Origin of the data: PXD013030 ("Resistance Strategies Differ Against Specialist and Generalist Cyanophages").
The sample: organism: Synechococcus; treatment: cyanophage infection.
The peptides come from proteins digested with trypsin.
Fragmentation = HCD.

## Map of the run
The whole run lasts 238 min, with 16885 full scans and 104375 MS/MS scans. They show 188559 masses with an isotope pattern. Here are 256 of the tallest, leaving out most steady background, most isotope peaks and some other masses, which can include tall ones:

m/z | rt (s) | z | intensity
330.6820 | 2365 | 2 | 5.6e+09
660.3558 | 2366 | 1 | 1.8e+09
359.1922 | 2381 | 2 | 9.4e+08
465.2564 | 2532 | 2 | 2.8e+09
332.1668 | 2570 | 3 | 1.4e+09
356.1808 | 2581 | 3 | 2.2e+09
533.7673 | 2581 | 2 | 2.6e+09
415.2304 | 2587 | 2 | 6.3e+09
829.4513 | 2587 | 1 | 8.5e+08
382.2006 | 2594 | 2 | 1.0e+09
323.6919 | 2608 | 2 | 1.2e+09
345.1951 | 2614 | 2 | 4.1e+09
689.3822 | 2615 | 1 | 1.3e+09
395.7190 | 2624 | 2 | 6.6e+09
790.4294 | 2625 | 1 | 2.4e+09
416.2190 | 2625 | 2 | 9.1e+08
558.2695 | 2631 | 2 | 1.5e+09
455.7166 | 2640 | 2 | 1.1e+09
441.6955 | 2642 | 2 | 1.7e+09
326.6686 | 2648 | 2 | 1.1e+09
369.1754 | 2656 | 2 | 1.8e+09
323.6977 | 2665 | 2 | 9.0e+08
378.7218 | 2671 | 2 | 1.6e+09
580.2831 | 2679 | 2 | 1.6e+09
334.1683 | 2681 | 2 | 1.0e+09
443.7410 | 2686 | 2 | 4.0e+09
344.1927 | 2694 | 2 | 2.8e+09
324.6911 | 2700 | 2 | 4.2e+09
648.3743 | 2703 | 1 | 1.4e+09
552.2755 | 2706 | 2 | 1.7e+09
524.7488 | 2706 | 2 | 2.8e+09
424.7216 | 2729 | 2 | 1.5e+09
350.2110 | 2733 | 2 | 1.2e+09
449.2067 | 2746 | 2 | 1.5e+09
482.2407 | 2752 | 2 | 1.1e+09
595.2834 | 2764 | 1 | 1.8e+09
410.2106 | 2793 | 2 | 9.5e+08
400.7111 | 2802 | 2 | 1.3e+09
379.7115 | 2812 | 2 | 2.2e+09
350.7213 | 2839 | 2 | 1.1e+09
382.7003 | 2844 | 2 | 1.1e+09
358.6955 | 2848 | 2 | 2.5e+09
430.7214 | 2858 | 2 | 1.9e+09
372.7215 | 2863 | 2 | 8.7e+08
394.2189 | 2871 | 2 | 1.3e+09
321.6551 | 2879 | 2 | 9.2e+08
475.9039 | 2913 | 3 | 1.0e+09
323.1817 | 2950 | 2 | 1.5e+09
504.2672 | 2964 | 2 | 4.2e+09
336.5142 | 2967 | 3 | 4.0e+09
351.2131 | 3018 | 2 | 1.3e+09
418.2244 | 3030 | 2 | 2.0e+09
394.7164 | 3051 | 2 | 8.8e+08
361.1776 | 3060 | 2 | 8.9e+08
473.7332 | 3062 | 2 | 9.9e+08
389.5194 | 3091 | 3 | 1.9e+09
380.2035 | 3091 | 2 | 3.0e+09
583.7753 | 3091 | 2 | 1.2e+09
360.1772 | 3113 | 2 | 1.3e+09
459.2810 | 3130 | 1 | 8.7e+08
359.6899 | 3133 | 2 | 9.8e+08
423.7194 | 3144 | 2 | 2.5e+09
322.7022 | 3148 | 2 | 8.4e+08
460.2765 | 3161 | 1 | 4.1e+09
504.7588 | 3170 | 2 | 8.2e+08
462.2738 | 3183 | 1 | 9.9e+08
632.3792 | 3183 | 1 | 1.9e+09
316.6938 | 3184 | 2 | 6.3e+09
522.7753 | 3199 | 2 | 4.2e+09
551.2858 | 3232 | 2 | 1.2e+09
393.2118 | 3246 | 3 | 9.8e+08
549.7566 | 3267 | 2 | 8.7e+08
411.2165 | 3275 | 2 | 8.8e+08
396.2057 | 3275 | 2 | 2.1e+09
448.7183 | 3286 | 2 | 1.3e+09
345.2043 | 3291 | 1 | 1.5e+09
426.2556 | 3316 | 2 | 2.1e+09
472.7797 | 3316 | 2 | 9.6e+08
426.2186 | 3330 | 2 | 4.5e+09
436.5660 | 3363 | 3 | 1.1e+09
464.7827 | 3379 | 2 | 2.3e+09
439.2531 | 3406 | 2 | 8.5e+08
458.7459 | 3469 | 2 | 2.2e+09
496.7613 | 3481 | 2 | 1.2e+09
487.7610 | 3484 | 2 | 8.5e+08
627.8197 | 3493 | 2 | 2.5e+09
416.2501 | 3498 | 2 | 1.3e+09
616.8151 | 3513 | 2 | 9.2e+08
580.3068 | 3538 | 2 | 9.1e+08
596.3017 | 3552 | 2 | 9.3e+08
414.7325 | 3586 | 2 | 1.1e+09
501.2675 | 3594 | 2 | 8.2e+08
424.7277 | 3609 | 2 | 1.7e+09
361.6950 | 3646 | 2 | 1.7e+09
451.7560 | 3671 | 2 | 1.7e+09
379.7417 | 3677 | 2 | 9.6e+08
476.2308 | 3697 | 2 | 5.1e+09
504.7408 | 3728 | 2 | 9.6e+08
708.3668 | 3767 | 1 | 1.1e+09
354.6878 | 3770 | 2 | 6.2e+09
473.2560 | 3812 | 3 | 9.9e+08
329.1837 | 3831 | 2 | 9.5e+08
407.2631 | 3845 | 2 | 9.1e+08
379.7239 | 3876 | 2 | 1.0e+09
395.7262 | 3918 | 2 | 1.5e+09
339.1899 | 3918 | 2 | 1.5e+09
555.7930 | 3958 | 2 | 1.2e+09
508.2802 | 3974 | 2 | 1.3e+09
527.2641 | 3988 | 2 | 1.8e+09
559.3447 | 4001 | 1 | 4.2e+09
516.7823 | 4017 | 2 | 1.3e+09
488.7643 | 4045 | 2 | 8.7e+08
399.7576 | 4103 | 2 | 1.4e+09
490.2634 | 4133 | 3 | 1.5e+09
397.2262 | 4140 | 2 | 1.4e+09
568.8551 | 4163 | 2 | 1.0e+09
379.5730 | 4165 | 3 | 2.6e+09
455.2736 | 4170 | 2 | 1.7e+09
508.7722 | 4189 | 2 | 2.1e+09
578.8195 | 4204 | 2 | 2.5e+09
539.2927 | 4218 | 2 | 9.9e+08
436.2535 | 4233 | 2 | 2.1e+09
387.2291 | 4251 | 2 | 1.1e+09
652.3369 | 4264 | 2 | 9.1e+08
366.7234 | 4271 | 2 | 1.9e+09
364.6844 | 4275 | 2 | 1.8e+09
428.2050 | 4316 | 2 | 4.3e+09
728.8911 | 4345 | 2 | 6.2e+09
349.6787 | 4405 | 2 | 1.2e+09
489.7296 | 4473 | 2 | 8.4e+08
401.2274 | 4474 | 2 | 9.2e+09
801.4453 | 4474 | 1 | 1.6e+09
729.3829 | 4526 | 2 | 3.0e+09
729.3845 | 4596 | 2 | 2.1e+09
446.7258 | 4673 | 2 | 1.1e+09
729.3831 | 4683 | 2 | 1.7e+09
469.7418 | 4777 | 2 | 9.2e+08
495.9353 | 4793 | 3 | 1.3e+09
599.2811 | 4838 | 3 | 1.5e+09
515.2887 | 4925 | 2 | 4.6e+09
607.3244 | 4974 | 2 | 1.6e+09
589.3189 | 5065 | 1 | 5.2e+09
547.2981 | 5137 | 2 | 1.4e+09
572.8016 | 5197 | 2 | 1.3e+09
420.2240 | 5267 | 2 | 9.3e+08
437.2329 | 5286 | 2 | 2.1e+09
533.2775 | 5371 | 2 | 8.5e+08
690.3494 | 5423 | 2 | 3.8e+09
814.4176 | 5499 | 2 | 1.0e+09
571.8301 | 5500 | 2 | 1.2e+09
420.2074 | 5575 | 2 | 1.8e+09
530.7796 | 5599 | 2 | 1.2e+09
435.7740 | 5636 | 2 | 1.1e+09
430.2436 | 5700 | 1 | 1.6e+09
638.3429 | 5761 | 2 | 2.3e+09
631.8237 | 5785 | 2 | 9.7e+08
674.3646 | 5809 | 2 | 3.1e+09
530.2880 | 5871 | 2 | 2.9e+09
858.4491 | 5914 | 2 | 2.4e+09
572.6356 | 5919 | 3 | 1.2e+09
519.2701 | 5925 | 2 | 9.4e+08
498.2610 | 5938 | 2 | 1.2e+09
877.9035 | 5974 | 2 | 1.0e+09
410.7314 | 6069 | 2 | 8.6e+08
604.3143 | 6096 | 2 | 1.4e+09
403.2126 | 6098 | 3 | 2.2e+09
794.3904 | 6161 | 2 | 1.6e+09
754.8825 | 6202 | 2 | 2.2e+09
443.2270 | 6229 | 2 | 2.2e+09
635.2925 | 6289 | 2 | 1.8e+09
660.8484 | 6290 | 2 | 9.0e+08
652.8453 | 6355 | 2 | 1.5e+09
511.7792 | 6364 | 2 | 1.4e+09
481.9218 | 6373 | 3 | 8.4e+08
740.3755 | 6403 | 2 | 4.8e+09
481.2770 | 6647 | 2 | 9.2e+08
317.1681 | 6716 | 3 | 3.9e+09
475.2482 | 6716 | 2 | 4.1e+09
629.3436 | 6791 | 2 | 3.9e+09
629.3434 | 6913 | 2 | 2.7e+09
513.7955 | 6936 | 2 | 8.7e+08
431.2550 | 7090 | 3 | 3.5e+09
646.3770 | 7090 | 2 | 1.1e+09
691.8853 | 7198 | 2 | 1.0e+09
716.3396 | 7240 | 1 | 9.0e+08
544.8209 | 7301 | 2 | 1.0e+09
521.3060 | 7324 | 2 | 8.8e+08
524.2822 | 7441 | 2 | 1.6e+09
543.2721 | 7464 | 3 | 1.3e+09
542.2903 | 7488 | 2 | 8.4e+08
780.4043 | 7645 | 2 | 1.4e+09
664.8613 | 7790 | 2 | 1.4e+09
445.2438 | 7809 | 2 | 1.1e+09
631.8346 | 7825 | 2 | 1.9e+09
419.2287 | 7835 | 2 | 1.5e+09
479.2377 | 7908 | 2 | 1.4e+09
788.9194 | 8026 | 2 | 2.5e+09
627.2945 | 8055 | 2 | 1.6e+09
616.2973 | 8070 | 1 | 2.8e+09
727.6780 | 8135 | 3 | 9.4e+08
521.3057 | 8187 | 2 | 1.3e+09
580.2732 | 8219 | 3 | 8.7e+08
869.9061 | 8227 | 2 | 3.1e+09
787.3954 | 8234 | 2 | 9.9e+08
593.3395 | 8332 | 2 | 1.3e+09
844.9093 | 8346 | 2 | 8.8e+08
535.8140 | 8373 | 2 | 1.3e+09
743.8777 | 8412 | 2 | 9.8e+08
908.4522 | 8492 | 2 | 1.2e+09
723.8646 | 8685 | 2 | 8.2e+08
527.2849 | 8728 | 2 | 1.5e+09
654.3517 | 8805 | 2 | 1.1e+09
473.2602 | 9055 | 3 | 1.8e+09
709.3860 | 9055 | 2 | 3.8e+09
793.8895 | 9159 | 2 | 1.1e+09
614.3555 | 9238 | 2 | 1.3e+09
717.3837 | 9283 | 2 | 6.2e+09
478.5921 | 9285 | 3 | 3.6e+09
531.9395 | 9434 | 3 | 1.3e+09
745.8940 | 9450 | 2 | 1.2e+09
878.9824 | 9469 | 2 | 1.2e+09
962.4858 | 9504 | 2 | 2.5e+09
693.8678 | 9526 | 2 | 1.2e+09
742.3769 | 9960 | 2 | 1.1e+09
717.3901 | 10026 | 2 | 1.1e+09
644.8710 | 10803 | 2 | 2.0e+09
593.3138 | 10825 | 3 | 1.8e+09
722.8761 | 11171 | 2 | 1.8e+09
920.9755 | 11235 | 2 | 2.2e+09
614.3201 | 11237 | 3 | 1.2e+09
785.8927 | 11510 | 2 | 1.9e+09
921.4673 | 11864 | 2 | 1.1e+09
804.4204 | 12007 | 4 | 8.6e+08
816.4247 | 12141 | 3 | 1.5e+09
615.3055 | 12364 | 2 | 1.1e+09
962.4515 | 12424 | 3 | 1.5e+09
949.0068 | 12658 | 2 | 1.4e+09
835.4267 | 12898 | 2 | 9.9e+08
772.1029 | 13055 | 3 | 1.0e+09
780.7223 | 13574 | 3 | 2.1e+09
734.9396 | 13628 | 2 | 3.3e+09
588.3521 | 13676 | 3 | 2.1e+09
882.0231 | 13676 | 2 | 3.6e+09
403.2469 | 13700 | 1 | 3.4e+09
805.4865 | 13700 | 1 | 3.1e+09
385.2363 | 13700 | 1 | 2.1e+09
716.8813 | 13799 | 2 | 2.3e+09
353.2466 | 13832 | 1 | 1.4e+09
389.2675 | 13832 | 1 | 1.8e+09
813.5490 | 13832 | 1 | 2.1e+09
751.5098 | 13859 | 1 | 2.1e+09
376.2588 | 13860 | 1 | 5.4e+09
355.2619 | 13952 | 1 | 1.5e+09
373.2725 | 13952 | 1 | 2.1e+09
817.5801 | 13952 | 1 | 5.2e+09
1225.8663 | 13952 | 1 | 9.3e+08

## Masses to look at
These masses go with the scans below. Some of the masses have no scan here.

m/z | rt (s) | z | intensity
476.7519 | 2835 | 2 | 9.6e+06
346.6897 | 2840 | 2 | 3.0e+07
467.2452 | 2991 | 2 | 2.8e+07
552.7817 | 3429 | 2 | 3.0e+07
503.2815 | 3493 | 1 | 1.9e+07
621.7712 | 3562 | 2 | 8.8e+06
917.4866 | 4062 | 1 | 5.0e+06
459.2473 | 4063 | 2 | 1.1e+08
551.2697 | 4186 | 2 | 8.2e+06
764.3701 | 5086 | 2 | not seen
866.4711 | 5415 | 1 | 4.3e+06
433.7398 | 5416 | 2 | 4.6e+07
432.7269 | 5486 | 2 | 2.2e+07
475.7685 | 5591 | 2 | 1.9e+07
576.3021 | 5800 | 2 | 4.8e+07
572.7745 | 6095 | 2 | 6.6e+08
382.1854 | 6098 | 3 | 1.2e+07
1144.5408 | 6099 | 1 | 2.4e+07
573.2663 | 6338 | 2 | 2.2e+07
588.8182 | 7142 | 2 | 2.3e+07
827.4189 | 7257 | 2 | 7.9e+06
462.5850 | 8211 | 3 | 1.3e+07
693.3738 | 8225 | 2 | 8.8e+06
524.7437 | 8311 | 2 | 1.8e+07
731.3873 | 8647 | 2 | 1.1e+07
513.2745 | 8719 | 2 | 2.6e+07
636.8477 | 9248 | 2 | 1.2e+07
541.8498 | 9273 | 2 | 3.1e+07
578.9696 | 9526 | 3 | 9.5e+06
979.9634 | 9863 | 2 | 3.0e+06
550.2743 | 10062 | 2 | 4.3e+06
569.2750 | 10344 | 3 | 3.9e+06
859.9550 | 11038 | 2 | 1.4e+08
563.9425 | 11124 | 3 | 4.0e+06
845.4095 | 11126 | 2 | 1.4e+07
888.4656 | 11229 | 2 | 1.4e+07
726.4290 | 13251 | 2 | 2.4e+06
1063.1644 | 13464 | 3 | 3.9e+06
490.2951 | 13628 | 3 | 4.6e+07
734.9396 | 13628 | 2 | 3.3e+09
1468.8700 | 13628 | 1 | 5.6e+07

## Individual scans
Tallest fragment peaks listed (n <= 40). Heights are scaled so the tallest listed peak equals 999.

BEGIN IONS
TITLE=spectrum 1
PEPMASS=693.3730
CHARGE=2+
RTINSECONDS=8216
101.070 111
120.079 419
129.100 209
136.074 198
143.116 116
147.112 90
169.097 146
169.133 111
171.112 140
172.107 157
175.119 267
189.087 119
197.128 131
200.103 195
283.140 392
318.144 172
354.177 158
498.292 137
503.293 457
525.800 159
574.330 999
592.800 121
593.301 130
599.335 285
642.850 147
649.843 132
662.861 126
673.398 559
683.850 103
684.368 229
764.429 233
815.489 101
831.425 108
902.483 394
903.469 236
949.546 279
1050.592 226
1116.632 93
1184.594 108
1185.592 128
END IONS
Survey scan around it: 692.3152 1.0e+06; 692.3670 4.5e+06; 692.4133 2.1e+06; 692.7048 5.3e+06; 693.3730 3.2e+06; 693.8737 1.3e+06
Best candidate: TSFTGKDLLFTR, probability 99%
Assigned peaks: immonium F = 120.08; y1 = 175.12; b2 = 189.09; b3-H2O = 318.14; y9++ = 525.80; y10++ = 599.34; y11++ = 642.85; p-H2O++ = 684.37; y6 = 764.43; y8 = 949.55; y9 = 1050.59

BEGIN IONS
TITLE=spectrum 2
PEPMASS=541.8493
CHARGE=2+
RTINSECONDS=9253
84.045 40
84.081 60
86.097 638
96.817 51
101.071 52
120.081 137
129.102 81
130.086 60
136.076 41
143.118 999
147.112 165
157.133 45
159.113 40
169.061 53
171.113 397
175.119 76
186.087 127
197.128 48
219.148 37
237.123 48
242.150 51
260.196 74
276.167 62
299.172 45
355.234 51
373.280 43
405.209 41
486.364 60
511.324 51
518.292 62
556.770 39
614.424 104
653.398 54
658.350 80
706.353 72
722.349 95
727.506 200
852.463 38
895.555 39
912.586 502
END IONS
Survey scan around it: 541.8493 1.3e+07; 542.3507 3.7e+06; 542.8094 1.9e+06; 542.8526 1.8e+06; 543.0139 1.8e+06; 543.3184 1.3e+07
Best candidate: AVGQLQLLIK, probability 99%
Assigned peaks: immonium Q-NH3 = 84.05; immonium K-NH3 = 84.08; immonium L/I = 86.10; immonium Q = 101.07; y1-H2O = 129.10; y1-NH3 = 130.09; a2 = 143.12; y1 = 147.11; b2 = 171.11; int GQ = 186.09; int QL = 242.15; y2 = 260.20; int GQL = 299.17; int LQL = 355.23; y3 = 373.28; y4 = 486.36; y5 = 614.42; y6 = 727.51; y8-NH3 = 895.56; y8 = 912.59

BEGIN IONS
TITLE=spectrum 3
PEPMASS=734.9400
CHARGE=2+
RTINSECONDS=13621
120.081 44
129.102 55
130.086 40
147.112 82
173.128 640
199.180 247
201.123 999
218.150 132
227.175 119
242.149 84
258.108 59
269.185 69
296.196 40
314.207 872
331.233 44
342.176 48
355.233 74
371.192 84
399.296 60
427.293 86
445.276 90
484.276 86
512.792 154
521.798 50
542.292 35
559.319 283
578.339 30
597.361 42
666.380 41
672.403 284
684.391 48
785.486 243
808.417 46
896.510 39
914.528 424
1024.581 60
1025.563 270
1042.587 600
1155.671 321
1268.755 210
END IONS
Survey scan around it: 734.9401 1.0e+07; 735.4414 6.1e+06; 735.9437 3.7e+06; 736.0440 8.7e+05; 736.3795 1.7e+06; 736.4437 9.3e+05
Best candidate: TVLIQELINNIAK, probability 99%
Assigned peaks: y1-H2O = 129.10; y1-NH3 = 130.09; y1 = 147.11; a2 = 173.13; int LI-CO = 199.18; b2 = 201.12; y2 = 218.15; int LI = 227.18; int IQ = 242.15; int QE = 258.11; b3-H2O = 296.20; b3 = 314.21; y3 = 331.23; int INN = 342.18; int LIQ = 355.23; int IQE = 371.19; a4 = 399.30; b4 = 427.29; y4 = 445.28; int LIQE = 484.28; y9-H2O++ = 512.79; y9++ = 521.80; y5-NH3 = 542.29; y5 = 559.32; y10++ = 578.34; b6-H2O = 666.38; y6 = 672.40; b6 = 684.39; y7 = 785.49; y8-H2O = 896.51; y8 = 914.53; y9-H2O = 1024.58; y9-NH3 = 1025.56; y9 = 1042.59; y10 = 1155.67; y11 = 1268.76

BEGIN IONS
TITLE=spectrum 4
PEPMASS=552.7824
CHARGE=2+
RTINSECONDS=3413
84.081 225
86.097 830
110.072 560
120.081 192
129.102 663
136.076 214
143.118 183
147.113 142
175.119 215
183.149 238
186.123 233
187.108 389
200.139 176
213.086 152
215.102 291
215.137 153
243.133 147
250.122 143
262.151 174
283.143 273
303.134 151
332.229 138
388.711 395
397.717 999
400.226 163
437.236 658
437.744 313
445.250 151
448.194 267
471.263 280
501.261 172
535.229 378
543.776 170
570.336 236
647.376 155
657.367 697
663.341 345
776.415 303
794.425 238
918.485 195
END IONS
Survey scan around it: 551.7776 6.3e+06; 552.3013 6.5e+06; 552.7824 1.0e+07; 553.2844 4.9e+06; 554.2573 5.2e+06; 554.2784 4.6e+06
Best candidate: YFHSVAPQR, probability 99%
Assigned peaks: immonium H = 110.07; immonium F = 120.08; immonium Y = 136.08; y1 = 175.12; int SV = 187.11; a2 = 283.14; y7-H2O++ = 388.71; y7++ = 397.72; y3 = 400.23; b3 = 448.19; y4 = 471.26; b4 = 535.23; p-H2O++ = 543.78; y5 = 570.34; y6 = 657.37; y7-H2O = 776.42; y7 = 794.43

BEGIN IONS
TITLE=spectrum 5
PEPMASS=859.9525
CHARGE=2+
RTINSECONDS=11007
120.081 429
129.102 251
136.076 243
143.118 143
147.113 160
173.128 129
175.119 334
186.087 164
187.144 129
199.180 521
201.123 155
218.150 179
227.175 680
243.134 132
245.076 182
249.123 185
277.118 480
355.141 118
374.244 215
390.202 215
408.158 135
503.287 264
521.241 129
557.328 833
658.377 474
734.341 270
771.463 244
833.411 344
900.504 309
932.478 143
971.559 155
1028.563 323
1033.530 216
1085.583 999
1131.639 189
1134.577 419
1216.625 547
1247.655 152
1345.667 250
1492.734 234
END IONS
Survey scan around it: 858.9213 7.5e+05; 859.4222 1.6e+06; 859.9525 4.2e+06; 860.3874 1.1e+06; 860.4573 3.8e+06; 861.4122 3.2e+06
Best candidate: ILFEMGGAEITPEIAK, probability 99%
Assigned peaks: immonium F = 120.08; y1-H2O = 129.10; y1 = 147.11; int GGA = 186.09; a2 = 199.18; y2-NH3 = 201.12; y2 = 218.15; b2 = 227.18; int EI = 243.13; int FE-CO = 249.12; int FE = 277.12; b3 = 374.24; int LFE = 390.20; int FEM = 408.16; b4 = 503.29; int LFEM = 521.24; y5 = 557.33; y6 = 658.38; y7 = 771.46; y8 = 900.50; y10 = 1028.56; y11 = 1085.58; y12 = 1216.63; y13 = 1345.67; y14 = 1492.73

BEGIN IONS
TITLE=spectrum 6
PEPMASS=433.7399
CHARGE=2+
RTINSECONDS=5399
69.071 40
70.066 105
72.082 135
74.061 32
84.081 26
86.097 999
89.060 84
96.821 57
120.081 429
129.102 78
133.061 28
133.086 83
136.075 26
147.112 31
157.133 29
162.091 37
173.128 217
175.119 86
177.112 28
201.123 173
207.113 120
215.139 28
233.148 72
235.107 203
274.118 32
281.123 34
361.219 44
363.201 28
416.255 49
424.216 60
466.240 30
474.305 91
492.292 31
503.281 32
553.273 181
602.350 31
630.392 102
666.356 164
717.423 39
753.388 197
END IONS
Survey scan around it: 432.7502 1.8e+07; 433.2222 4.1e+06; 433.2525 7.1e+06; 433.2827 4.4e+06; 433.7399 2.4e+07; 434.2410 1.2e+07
Best candidate: ISLSQYR, probability 98%
Assigned peaks: immonium L/I = 86.10; immonium Y = 136.08; a2 = 173.13; y1 = 175.12; b2 = 201.12; y3 = 466.24; y4 = 553.27; y5 = 666.36; y6 = 753.39

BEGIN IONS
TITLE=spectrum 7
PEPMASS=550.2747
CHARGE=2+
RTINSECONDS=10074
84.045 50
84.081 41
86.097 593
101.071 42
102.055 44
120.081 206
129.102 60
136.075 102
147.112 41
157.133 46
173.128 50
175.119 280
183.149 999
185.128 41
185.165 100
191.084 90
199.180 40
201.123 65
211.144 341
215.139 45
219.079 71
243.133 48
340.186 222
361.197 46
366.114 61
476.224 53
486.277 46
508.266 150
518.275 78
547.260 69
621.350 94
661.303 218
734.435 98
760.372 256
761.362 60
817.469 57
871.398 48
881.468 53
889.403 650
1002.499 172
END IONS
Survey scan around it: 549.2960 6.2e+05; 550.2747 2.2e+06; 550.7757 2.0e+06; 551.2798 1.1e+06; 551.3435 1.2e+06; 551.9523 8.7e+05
Best candidate: PIEVNAWDR, probability 90%
Assigned peaks: immonium E-H2O = 84.05; immonium L/I = 86.10; immonium E = 102.06; y1 = 175.12; a2 = 183.15; b2 = 211.14; int IE-CO = 215.14; int IE = 243.13; b3 = 340.19; y3 = 476.22; y4 = 547.26; y5 = 661.30; y6 = 760.37; y7-H2O = 871.40; y8 = 1002.50

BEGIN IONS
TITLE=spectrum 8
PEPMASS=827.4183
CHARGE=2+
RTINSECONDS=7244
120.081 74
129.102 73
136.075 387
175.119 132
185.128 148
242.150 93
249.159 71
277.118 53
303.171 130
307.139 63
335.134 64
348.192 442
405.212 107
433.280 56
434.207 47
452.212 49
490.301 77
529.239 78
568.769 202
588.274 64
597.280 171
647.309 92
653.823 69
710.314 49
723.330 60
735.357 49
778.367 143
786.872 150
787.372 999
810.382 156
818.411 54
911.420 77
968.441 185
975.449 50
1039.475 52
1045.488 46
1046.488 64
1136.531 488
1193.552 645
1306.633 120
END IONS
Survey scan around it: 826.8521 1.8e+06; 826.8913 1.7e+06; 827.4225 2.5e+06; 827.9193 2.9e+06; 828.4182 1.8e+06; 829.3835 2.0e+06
Best candidate: IAYLGPAGTYGEQASR, probability 99%
Assigned peaks: immonium Y = 136.08; y1 = 175.12; b2 = 185.13; b3 = 348.19; int AYLG = 405.21; y11++ = 568.77; y12-H2O++ = 588.27; y12++ = 597.28; y6 = 647.31; y13++ = 653.82; y14++ = 735.36; p-H2O++ = 818.41; y8 = 911.42; y9 = 968.44; y10 = 1039.48; y11 = 1136.53; y12 = 1193.55; y13 = 1306.63

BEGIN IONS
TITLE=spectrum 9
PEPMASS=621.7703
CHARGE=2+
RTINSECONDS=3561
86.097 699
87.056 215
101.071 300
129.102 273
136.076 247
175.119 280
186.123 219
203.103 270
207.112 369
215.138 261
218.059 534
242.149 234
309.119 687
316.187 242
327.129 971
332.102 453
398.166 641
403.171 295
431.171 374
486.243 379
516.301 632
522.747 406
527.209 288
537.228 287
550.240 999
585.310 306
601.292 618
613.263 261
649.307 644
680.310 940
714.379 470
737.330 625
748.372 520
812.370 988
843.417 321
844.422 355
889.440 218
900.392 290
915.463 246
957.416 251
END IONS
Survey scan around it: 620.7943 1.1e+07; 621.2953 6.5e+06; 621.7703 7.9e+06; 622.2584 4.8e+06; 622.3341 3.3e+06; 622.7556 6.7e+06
Best candidate: GC(+57.02)NVYVGGGM(+15.99)GR, probability 99%
Assigned peaks: immonium N = 87.06; immonium Y = 136.08; y1 = 175.12; b2 = 218.06; b3 = 332.10; b4 = 431.17; y6-CH4SO = 486.24; y6 = 550.24; y7-CH4SO = 585.31; p-NH3++ = 613.26; y7 = 649.31; y8-CH4SO = 748.37; y8 = 812.37

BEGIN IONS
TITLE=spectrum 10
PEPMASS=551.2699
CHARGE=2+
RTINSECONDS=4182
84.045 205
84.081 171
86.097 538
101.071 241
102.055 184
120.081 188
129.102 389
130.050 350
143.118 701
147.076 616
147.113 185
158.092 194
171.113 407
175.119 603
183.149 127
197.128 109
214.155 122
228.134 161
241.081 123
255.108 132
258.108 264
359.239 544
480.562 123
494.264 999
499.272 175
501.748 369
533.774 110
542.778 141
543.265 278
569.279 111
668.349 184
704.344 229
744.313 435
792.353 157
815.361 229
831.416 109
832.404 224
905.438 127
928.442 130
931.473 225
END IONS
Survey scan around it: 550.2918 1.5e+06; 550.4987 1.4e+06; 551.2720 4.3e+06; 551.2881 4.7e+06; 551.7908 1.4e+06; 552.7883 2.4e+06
Best candidate: LGHNFVGTEQ, probability 70%
Assigned peaks: immonium E-H2O = 84.05; immonium L/I = 86.10; immonium Q = 101.07; immonium E = 102.06; immonium F = 120.08; y1-NH3 = 130.05; a2 = 143.12; y1 = 147.08; b2 = 171.11; y2-H2O = 258.11; b5 = 569.28; b6 = 668.35

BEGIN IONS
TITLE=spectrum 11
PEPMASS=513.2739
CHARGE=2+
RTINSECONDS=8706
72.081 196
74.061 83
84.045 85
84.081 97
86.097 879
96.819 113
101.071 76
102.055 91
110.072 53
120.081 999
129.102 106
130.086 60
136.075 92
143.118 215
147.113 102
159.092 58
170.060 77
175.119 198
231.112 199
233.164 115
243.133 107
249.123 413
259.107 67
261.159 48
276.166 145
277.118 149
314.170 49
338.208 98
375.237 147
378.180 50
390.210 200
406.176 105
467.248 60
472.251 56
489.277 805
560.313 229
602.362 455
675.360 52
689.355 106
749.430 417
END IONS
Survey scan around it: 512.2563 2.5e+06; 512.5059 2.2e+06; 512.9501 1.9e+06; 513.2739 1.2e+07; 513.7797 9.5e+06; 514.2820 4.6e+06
Best candidate: EFFLNVTR, probability 99%
Assigned peaks: immonium V = 72.08; immonium T = 74.06; immonium E-H2O = 84.05; immonium L/I = 86.10; a1 = 102.06; immonium F = 120.08; y1 = 175.12; int FL-CO = 233.16; a2 = 249.12; b2-H2O = 259.11; int FL = 261.16; y2 = 276.17; b2 = 277.12; y3 = 375.24; b3-H2O = 406.18; y4-NH3 = 472.25; y4 = 489.28; y5 = 602.36; y6 = 749.43

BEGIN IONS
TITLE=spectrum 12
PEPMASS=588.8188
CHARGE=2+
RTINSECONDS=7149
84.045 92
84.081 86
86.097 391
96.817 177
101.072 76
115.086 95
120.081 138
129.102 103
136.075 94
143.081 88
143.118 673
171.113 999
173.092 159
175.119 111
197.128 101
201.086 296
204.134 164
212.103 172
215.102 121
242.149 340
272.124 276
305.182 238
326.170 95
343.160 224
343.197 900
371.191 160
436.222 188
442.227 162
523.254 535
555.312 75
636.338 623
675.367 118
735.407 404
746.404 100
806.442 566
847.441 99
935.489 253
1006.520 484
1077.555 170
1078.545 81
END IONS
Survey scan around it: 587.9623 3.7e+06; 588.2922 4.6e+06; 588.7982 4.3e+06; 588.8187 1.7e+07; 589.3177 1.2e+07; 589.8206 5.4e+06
Best candidate: no reliable match

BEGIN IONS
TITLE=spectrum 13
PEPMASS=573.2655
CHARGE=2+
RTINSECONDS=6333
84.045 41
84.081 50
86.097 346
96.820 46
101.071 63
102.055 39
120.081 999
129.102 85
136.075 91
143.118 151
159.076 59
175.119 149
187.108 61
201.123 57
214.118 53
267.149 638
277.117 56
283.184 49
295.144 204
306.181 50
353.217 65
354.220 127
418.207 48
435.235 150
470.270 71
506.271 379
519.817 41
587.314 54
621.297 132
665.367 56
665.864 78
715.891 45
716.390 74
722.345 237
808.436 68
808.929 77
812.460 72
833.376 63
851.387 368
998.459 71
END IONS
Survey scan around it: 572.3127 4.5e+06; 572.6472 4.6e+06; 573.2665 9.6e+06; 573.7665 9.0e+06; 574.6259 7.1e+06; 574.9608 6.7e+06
Best candidate: FFETN(+0.98)APYR, probability 99%
Assigned peaks: immonium E-H2O = 84.05; immonium E = 102.06; immonium F = 120.08; immonium Y = 136.08; y1 = 175.12; a2 = 267.15; int FE = 277.12; b2 = 295.14; y3-NH3 = 418.21; y3 = 435.24; y4 = 506.27; y5 = 621.30; y6 = 722.35; y7-H2O = 833.38; y7 = 851.39; y8 = 998.46

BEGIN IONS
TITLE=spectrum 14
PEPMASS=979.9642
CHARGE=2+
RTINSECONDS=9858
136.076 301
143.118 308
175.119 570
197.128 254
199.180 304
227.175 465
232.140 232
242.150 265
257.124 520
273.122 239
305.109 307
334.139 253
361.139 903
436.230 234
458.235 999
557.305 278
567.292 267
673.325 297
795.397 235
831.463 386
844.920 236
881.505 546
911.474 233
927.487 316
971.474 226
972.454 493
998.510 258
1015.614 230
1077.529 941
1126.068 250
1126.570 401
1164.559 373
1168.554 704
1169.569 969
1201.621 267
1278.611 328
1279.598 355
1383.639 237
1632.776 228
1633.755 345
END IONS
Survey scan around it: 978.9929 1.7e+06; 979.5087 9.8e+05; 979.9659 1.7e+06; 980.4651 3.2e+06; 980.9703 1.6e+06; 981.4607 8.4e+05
Best candidate: ADFLQSQPC(+57.02)PAWVPEGR picked at isotope +1, probability 90%
Assigned peaks: y1 = 175.12; y2 = 232.14; b3 = 334.14; y4 = 458.24; y5 = 557.31; y8 = 911.47; y10 = 1168.55; y11-H2O = 1278.61; y11-NH3 = 1279.60; y12 = 1383.64

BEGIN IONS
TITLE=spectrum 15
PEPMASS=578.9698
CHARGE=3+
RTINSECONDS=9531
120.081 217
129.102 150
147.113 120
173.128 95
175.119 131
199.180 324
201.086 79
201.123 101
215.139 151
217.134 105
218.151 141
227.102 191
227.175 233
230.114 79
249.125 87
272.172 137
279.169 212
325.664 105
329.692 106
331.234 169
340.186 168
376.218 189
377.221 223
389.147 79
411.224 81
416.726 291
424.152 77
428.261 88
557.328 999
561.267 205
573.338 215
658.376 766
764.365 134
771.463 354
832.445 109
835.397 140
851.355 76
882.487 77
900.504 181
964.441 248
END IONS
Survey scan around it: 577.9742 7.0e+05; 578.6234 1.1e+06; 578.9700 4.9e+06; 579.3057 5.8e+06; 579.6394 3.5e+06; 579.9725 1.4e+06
Relative to scan 5, this peptide measures about 16.00 Da heavier. The peaks in common include scan 5's b2, y1, y2, y5, y6, y7 and y8.
Best candidate: ILFEM(+15.99)GGAEITPEIAK, probability 99%
Assigned peaks: immonium F = 120.08; y1-H2O = 129.10; y1 = 147.11; a2 = 199.18; int AE = 201.09; y2-NH3 = 201.12; int IT = 215.14; y2 = 218.15; int PE = 227.10; b2 = 227.18; y5++ = 279.17; y6++ = 329.69; y3 = 331.23; int PEI = 340.19; int PEIA = 411.22; int FEM(+15.99) = 424.15; y5 = 557.33; y6 = 658.38; b7 = 764.37; y7 = 771.46; b8 = 835.40; y8-H2O = 882.49; y8 = 900.50; b9 = 964.44

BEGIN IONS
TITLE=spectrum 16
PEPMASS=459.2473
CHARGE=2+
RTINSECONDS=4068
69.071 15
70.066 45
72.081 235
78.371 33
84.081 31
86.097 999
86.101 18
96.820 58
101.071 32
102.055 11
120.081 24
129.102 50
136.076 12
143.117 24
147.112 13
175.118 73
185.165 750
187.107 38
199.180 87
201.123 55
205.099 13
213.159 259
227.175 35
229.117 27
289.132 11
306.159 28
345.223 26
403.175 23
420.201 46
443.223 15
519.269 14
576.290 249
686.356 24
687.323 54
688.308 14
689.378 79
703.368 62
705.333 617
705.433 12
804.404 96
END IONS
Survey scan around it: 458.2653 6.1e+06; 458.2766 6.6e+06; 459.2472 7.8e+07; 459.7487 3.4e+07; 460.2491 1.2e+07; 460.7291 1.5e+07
Best candidate: IVEGVNMR, probability 99%
Assigned peaks: immonium V = 72.08; immonium L/I = 86.10; immonium E = 102.06; y1 = 175.12; a2 = 185.17; int VE-CO = 201.12; b2 = 213.16; int VE = 229.12; y2-NH3 = 289.13; y2 = 306.16; y3-NH3 = 403.18; y3 = 420.20; y4 = 519.27; y5 = 576.29; y6-H2O = 687.32; y6-NH3 = 688.31; y6 = 705.33; y7 = 804.40

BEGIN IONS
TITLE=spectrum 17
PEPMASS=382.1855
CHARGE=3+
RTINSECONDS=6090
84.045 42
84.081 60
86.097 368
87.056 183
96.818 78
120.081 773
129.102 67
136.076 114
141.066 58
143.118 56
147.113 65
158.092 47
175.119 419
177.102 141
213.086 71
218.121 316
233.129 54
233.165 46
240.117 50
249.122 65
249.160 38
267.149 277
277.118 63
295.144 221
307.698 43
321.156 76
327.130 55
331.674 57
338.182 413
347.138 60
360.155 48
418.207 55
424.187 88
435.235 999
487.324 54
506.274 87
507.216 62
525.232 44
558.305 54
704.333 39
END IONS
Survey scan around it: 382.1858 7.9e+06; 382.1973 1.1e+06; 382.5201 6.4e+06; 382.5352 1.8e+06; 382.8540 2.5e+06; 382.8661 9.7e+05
Compared with scan 13, this peptide measures about 0.98 Da lighter. Recurring here: that scan's b2, y1, y3 and y4.
Best candidate: FFETNAPYR, probability 99%
Assigned peaks: immonium E-H2O = 84.05; immonium N = 87.06; immonium F = 120.08; immonium Y = 136.08; y1-NH3 = 158.09; y1 = 175.12; y3++ = 218.12; int FE-CO = 249.12; a2 = 267.15; int FE = 277.12; b2 = 295.14; y2-NH3 = 321.16; y2 = 338.18; y3-NH3 = 418.21; b3 = 424.19; y3 = 435.24; y4 = 506.27; b4 = 525.23; y6-NH3 = 704.33

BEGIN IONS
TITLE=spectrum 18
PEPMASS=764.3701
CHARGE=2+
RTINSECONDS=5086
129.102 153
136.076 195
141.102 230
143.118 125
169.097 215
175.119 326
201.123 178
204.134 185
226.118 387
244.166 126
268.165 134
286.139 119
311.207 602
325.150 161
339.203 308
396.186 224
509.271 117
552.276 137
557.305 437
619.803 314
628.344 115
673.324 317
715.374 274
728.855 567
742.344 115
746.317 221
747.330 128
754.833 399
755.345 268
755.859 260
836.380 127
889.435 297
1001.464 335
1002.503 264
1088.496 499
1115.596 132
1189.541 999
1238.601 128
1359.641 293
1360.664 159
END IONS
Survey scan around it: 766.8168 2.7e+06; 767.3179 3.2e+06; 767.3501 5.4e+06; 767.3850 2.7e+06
Best candidate: APGITSGNDSAPLRGD, probability 99%
Assigned peaks: a2 = 141.10; b2 = 169.10; b3 = 226.12; int PGI = 268.17; a4 = 311.21; b4 = 339.20; b6-H2O = 509.27; y5 = 557.31; y6 = 628.34; y7 = 715.37; y15++ = 728.86; p-NH3++ = 755.86; y10 = 1001.46; y11 = 1088.50; y12 = 1189.54; y14 = 1359.64

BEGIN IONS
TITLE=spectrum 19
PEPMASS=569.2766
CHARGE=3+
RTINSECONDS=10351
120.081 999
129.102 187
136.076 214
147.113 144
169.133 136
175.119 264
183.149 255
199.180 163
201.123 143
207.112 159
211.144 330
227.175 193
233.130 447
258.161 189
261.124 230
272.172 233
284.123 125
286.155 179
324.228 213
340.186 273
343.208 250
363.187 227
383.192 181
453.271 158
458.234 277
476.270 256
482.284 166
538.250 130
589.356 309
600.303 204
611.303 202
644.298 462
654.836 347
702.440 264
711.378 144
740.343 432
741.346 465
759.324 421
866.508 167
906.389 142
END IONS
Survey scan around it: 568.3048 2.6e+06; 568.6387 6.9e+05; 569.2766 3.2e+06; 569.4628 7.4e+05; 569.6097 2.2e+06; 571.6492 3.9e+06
Best candidate: M(+15.99)IPLELSFDGEDAPR, probability 99%
Assigned peaks: immonium F = 120.08; y1 = 175.12; a2 = 233.13; b2 = 261.12; y2 = 272.17; int DAP = 284.12; int IPL = 324.23; int PLE = 340.19; y3 = 343.21; int IPLE = 453.27; y4 = 458.23; b5 = 600.30; y6 = 644.30; y7 = 759.32; y8 = 906.39

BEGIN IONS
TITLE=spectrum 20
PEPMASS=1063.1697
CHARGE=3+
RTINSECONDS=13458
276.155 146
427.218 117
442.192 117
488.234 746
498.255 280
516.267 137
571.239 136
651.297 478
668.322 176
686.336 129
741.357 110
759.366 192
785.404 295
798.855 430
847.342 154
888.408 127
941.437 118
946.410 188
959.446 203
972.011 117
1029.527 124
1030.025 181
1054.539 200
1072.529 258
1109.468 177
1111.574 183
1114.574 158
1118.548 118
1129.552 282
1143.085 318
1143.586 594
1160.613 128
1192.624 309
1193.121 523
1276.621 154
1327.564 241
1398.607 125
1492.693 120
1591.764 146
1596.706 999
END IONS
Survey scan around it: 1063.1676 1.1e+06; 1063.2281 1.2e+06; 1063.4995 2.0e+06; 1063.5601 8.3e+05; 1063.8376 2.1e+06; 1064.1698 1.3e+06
Best candidate: EAGPSFAVEALGFSEVPTAGDEFEVYPDEK, probability 90%
Assigned peaks: y2 = 276.16; int EVPT = 427.22; b5 = 442.19; y4 = 488.23; int PTAGDE = 571.24; y5 = 651.30; b8-H2O = 741.36; b8 = 759.37; y14++ = 798.86; b9 = 888.41; b10-H2O = 941.44; b10 = 959.45; b11 = 1072.53; b12 = 1129.55; b13 = 1276.62; y11 = 1327.56; y12 = 1398.61; b15 = 1492.69; b16 = 1591.76; y14 = 1596.71

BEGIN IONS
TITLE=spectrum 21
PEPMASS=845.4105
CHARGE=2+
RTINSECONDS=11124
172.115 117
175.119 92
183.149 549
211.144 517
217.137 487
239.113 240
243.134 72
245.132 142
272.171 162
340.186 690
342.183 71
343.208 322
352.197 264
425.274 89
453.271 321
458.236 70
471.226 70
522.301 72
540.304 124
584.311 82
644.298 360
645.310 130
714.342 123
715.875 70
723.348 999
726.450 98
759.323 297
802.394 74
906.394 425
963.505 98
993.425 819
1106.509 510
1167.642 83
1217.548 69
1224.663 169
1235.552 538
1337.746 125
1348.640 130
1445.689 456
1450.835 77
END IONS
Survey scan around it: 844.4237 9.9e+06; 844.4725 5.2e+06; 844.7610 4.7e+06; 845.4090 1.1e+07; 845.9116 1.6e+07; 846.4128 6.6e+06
Relative to scan 19, this peptide measures about 16.00 Da lighter. Recurring here: scan 19's y1, y2, y3, y4, y6, y7 and y8. Moved by the same mass: that scan's b5 to 584.31.
Best candidate: MIPLELSFDGEDAPR, probability 99%
Assigned peaks: y1 = 175.12; int IP-CO = 183.15; int IP = 211.14; a2 = 217.14; int LE = 243.13; b2 = 245.13; y2 = 272.17; int PLE = 340.19; b3 = 342.18; y3 = 343.21; int IPLE = 453.27; y4 = 458.24; int PLELS = 540.30; b5 = 584.31; y6 = 644.30; y13-H2O++ = 714.34; y13++ = 723.35; y7 = 759.32; y8 = 906.39; y9 = 993.43; y10 = 1106.51; y11-H2O = 1217.55; y11 = 1235.55; y12 = 1348.64; y13 = 1445.69

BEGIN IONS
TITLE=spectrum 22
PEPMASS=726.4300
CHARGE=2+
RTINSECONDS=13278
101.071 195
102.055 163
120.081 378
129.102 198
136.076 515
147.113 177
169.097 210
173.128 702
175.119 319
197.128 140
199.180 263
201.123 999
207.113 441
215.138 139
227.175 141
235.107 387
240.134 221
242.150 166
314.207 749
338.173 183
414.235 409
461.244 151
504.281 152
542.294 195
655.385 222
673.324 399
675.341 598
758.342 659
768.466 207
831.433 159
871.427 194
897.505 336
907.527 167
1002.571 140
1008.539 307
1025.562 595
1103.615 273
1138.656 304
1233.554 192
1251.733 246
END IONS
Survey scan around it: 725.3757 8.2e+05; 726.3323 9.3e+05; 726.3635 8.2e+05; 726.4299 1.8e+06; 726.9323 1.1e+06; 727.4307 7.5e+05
Best candidate: TVLIQELIN(-17.03)NIAK, probability 35%; TVLIQELINN(-17.03)IAK, probability 35%
These differ only in where the modification sits.
Assigned peaks, assuming the first: immonium Q = 101.07; immonium E = 102.06; y1-H2O = 129.10; y1 = 147.11; a2 = 173.13; int LI-CO = 199.18; b2 = 201.12; int LI = 227.18; int IQ = 242.15; b3 = 314.21; y9-H2O++ = 504.28; y5 = 542.29; y6 = 655.39; y7 = 768.47; y8 = 897.51; y9-NH3 = 1008.54; y9 = 1025.56; b10-H2O = 1103.62; y10 = 1138.66; y11 = 1251.73

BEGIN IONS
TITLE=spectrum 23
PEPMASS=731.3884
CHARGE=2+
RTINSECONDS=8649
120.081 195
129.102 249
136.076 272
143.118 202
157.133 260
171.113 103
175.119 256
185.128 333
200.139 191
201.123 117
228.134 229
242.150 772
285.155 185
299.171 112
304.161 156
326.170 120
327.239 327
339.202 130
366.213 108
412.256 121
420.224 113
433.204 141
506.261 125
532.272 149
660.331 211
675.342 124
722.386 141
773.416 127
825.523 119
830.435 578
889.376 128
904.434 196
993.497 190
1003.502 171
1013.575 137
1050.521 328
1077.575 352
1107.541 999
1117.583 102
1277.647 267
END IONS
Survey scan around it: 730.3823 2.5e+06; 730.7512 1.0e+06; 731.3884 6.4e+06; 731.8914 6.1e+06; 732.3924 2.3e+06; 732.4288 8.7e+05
Best candidate: IAGLGGYGLQVEER, probability 99%
Assigned peaks: immonium Y = 136.08; int GL-CO = 143.12; a2 = 157.13; int GL = 171.11; y1 = 175.12; b2 = 185.13; int QV-CO = 200.14; int QV = 228.13; b3 = 242.15; int GLGG = 285.16; int GLQ = 299.17; y2 = 304.16; b5 = 412.26; y3 = 433.20; y4 = 532.27; y5 = 660.33; p-H2O++ = 722.39; y6 = 773.42; y7 = 830.44; y8 = 993.50; y9 = 1050.52; y10 = 1107.54; y12 = 1277.65

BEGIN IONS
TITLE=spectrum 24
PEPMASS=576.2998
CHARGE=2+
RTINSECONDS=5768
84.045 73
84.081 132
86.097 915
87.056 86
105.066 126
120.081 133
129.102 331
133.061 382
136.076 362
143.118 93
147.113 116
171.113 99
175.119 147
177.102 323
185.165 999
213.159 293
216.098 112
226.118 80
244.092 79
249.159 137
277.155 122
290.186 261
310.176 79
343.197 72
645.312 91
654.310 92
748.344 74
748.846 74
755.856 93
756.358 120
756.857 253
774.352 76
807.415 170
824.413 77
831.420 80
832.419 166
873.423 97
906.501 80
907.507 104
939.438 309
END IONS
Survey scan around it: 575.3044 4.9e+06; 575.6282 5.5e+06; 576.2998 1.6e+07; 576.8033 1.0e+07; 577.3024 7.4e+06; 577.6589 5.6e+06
Best candidate: no peptide assigned

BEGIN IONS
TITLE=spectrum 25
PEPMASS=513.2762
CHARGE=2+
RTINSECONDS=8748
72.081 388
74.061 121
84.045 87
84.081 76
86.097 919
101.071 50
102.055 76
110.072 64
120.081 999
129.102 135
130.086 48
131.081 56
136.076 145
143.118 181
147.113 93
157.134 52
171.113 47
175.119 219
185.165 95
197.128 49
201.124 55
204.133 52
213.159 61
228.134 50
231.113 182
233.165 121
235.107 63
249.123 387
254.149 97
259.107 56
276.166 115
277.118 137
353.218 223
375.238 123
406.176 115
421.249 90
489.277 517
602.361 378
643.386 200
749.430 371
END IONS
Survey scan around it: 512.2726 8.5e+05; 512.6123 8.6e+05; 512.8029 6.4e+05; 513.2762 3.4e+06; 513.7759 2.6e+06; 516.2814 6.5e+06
Same precursor as scan 11. The peaks in common include scan 11's b2, y1, y2, y3, y4, y5 and y6.
Best candidate: EFFLNVTR, probability 99%
Assigned peaks: immonium V = 72.08; immonium T = 74.06; immonium E-H2O = 84.05; immonium L/I = 86.10; a1 = 102.06; immonium F = 120.08; y1 = 175.12; int VT = 201.12; int LN = 228.13; a2 = 249.12; b2-H2O = 259.11; y2 = 276.17; b2 = 277.12; y3 = 375.24; b3-H2O = 406.18; y4 = 489.28; y5 = 602.36; y6 = 749.43

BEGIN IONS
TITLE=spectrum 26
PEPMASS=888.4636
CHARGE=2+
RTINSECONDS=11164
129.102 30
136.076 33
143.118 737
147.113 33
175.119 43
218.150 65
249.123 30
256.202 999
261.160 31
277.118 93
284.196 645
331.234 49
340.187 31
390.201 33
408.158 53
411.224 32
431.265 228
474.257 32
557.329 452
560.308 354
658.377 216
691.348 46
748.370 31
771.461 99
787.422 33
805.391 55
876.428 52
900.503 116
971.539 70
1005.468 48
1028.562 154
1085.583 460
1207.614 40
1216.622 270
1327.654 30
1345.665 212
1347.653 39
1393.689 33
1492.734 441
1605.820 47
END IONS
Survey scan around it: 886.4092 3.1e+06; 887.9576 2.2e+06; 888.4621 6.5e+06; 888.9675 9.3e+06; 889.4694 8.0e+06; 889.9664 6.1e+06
Compared with scan 5, this peptide measures about 57.02 Da heavier. Shared peaks include that scan's y6, y7, y8, y10, y11, y12, y13 and y14. Moved by the same mass: scan 5's b2 to 284.20, b3 to 431.27, b4 to 560.31.
Best candidate: (+57.02)-ILFEMGGAEITPEIAK, probability 90%
Assigned peaks: y1-H2O = 129.10; a1 = 143.12; y1 = 147.11; y2 = 218.15; int FE-CO = 249.12; a2 = 256.20; int LF = 261.16; int FE = 277.12; b2 = 284.20; y3 = 331.23; int PEI = 340.19; int LFE = 390.20; int FEM = 408.16; int PEIA = 411.22; b3 = 431.27; y5 = 557.33; b4 = 560.31; y6 = 658.38; b5 = 691.35; b6 = 748.37; y7 = 771.46; b7 = 805.39; b8 = 876.43; y8 = 900.50; y9 = 971.54; b9 = 1005.47; y10 = 1028.56; y11 = 1085.58; y12 = 1216.62; y13-H2O = 1327.65; y13 = 1345.67; y14 = 1492.73; y15 = 1605.82

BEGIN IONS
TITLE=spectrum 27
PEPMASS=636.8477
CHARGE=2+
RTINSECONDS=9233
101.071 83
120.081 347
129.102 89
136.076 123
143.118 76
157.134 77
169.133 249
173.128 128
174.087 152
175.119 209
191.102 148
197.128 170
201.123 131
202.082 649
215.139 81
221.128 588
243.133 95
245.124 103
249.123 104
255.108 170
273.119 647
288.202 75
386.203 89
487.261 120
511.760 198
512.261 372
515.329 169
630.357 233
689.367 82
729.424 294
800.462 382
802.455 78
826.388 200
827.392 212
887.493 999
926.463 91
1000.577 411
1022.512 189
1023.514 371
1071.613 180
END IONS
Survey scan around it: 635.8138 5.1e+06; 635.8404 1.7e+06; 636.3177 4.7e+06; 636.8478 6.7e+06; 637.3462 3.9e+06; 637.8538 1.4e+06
Best candidate: NSALSAVDQVLR, probability 99%
Assigned peaks: immonium Q = 101.07; int LS-CO = 173.13; a2 = 174.09; y1 = 175.12; int LS = 201.12; b2 = 202.08; a3 = 245.12; b3-H2O = 255.11; b3 = 273.12; y2 = 288.20; b4 = 386.20; y4 = 515.33; y5 = 630.36; y6 = 729.42; y7 = 800.46; y8 = 887.49; y9 = 1000.58; y10 = 1071.61

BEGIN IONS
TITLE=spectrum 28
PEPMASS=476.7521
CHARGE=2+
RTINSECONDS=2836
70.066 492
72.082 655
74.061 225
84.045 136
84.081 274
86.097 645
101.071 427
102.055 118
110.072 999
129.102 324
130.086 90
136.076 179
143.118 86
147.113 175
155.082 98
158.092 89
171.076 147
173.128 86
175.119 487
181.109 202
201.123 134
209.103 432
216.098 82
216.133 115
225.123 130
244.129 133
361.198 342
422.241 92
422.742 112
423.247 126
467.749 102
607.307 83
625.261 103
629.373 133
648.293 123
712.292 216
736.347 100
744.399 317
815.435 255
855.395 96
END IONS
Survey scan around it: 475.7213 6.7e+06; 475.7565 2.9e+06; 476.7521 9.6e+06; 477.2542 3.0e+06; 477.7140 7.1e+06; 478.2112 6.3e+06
Best candidate: HADVNLQR, probability 98%
Assigned peaks: immonium V = 72.08; immonium Q-NH3 = 84.05; immonium L/I = 86.10; immonium Q = 101.07; immonium H = 110.07; y1-NH3 = 158.09; y1 = 175.12; a2 = 181.11; b2 = 209.10; p-H2O++ = 467.75; y5 = 629.37; y6 = 744.40; y7 = 815.44

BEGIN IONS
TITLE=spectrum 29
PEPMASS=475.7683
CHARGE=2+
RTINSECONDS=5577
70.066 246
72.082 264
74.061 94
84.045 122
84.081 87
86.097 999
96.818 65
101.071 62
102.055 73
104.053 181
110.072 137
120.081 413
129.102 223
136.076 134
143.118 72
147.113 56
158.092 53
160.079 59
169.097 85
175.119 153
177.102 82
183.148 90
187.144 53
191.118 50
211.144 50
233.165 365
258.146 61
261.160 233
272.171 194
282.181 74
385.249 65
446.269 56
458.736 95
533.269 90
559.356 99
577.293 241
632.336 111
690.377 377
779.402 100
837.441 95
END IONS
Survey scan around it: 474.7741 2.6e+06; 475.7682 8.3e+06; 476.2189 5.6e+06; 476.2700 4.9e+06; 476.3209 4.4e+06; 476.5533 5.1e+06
Best candidate: IFLTATER, probability 98%
Assigned peaks: immonium T = 74.06; immonium E-H2O = 84.05; immonium L/I = 86.10; immonium E = 102.06; immonium F = 120.08; y1-NH3 = 158.09; y1 = 175.12; a2 = 233.17; b2 = 261.16; y5 = 577.29; y6 = 690.38; y7 = 837.44

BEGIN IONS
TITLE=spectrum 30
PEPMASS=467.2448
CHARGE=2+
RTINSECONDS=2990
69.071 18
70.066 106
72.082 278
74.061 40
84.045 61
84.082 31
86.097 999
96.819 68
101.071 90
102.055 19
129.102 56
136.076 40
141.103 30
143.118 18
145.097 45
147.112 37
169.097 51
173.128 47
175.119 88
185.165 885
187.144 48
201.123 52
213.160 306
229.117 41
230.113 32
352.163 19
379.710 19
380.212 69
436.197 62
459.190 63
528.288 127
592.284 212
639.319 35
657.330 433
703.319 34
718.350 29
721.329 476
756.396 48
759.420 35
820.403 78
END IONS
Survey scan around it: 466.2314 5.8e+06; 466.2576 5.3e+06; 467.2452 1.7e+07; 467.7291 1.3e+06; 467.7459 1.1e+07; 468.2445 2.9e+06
Compared with scan 16, the neutral mass is about 16.00 Da heavier. The peaks in common include that scan's b2 and y1. Moved by the same mass: scan 16's y3 to 436.20, y5 to 592.28, y6 to 721.33, y7 to 820.40.
Best candidate: IVEGVNM(+15.99)R, probability 99%
Assigned peaks: immonium V = 72.08; immonium E-H2O = 84.05; immonium L/I = 86.10; immonium E = 102.06; y1 = 175.12; a2 = 185.17; int VE-CO = 201.12; b2 = 213.16; int VE = 229.12; y6-H2O++ = 352.16; y3 = 436.20; y5-CH4SO = 528.29; y5 = 592.28; y6-CH4SO = 657.33; y6-H2O = 703.32; y6 = 721.33; y7-CH4SO = 756.40; y7 = 820.40

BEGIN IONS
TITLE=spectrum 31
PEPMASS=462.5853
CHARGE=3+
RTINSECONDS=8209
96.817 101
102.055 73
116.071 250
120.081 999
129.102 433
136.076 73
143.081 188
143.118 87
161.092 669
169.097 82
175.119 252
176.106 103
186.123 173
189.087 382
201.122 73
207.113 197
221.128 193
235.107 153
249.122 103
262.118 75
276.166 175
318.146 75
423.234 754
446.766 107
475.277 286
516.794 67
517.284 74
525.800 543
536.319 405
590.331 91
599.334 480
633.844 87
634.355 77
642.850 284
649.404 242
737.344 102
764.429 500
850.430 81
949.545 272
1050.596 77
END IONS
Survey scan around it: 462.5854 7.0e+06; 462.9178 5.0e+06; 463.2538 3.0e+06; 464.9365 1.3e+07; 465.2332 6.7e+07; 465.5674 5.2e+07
Same neutral mass as scan 1, in a different charge state and at about the same time. Recurring here: scan 1's b2, y1, y6, y8, y9, y9++, y10++ and y11++.
Best candidate: TSFTGKDLLFTR, probability 99%
Assigned peaks: immonium F = 120.08; a2 = 161.09; y1 = 175.12; int GK = 186.12; b2 = 189.09; int SF-CO = 207.11; int FT-CO = 221.13; int SF = 235.11; int FT = 249.12; y2 = 276.17; b3-H2O = 318.15; y3 = 423.23; y7++ = 446.77; y8++ = 475.28; y9-H2O++ = 516.79; y9-NH3++ = 517.28; y9++ = 525.80; y4 = 536.32; y10-H2O++ = 590.33; y10++ = 599.33; y11-H2O++ = 633.84; y11++ = 642.85; y5 = 649.40; b7 = 737.34; y6 = 764.43; b8 = 850.43; y8 = 949.55; y9 = 1050.60

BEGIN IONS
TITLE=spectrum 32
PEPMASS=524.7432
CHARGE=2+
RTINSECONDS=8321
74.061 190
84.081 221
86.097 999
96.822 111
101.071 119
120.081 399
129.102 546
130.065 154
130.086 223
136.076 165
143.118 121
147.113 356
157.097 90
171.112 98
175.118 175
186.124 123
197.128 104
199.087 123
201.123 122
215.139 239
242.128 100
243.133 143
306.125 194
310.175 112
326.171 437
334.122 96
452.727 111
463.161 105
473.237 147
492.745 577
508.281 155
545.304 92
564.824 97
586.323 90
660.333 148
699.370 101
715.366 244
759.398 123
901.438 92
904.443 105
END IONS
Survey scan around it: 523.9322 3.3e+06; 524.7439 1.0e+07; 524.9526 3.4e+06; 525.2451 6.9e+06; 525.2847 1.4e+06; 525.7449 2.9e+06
Best candidate: no reliable match

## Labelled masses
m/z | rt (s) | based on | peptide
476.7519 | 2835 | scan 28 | HADVNLQR
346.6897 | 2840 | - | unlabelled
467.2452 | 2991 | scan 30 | IVEGVNM(+15.99)R
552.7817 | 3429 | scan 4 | YFHSVAPQR
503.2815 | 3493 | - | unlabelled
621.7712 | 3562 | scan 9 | GC(+57.02)NVYVGGGM(+15.99)GR
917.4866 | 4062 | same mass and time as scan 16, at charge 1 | IVEGVNMR
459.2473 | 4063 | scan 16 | IVEGVNMR
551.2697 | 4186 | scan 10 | LGHNFVGTEQ (uncertain)
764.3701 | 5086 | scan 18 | APGITSGNDSAPLRGD
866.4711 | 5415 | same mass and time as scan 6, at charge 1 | ISLSQYR
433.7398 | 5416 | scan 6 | ISLSQYR
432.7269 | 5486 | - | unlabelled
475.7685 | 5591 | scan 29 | IFLTATER
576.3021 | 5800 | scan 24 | unlabelled
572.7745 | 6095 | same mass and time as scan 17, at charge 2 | FFETNAPYR
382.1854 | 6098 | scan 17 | FFETNAPYR
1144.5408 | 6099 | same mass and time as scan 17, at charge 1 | FFETNAPYR
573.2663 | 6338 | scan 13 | FFETN(+0.98)APYR
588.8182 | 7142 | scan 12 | unlabelled
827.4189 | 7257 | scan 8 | IAYLGPAGTYGEQASR
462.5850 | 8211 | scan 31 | TSFTGKDLLFTR
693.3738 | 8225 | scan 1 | TSFTGKDLLFTR
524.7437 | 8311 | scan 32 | unlabelled
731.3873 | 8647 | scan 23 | IAGLGGYGLQVEER
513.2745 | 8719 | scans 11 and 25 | EFFLNVTR
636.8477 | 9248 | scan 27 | NSALSAVDQVLR
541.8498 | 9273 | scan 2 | AVGQLQLLIK
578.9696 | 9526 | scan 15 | ILFEM(+15.99)GGAEITPEIAK
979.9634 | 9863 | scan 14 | ADFLQSQPC(+57.02)PAWVPEGR picked at isotope +1
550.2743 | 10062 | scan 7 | PIEVNAWDR
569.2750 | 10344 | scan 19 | M(+15.99)IPLELSFDGEDAPR
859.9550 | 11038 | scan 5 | ILFEMGGAEITPEIAK
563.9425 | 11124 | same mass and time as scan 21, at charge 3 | MIPLELSFDGEDAPR
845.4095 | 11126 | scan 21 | MIPLELSFDGEDAPR
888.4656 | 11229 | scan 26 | (+57.02)-ILFEMGGAEITPEIAK
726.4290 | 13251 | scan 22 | TVLIQELIN(-17.03)NIAK (only a guess)
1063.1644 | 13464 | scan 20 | EAGPSFAVEALGFSEVPTAGDEFEVYPDEK
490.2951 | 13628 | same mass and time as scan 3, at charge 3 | TVLIQELINNIAK
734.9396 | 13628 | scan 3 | TVLIQELINNIAK
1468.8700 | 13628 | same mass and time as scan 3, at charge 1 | TVLIQELINNIAK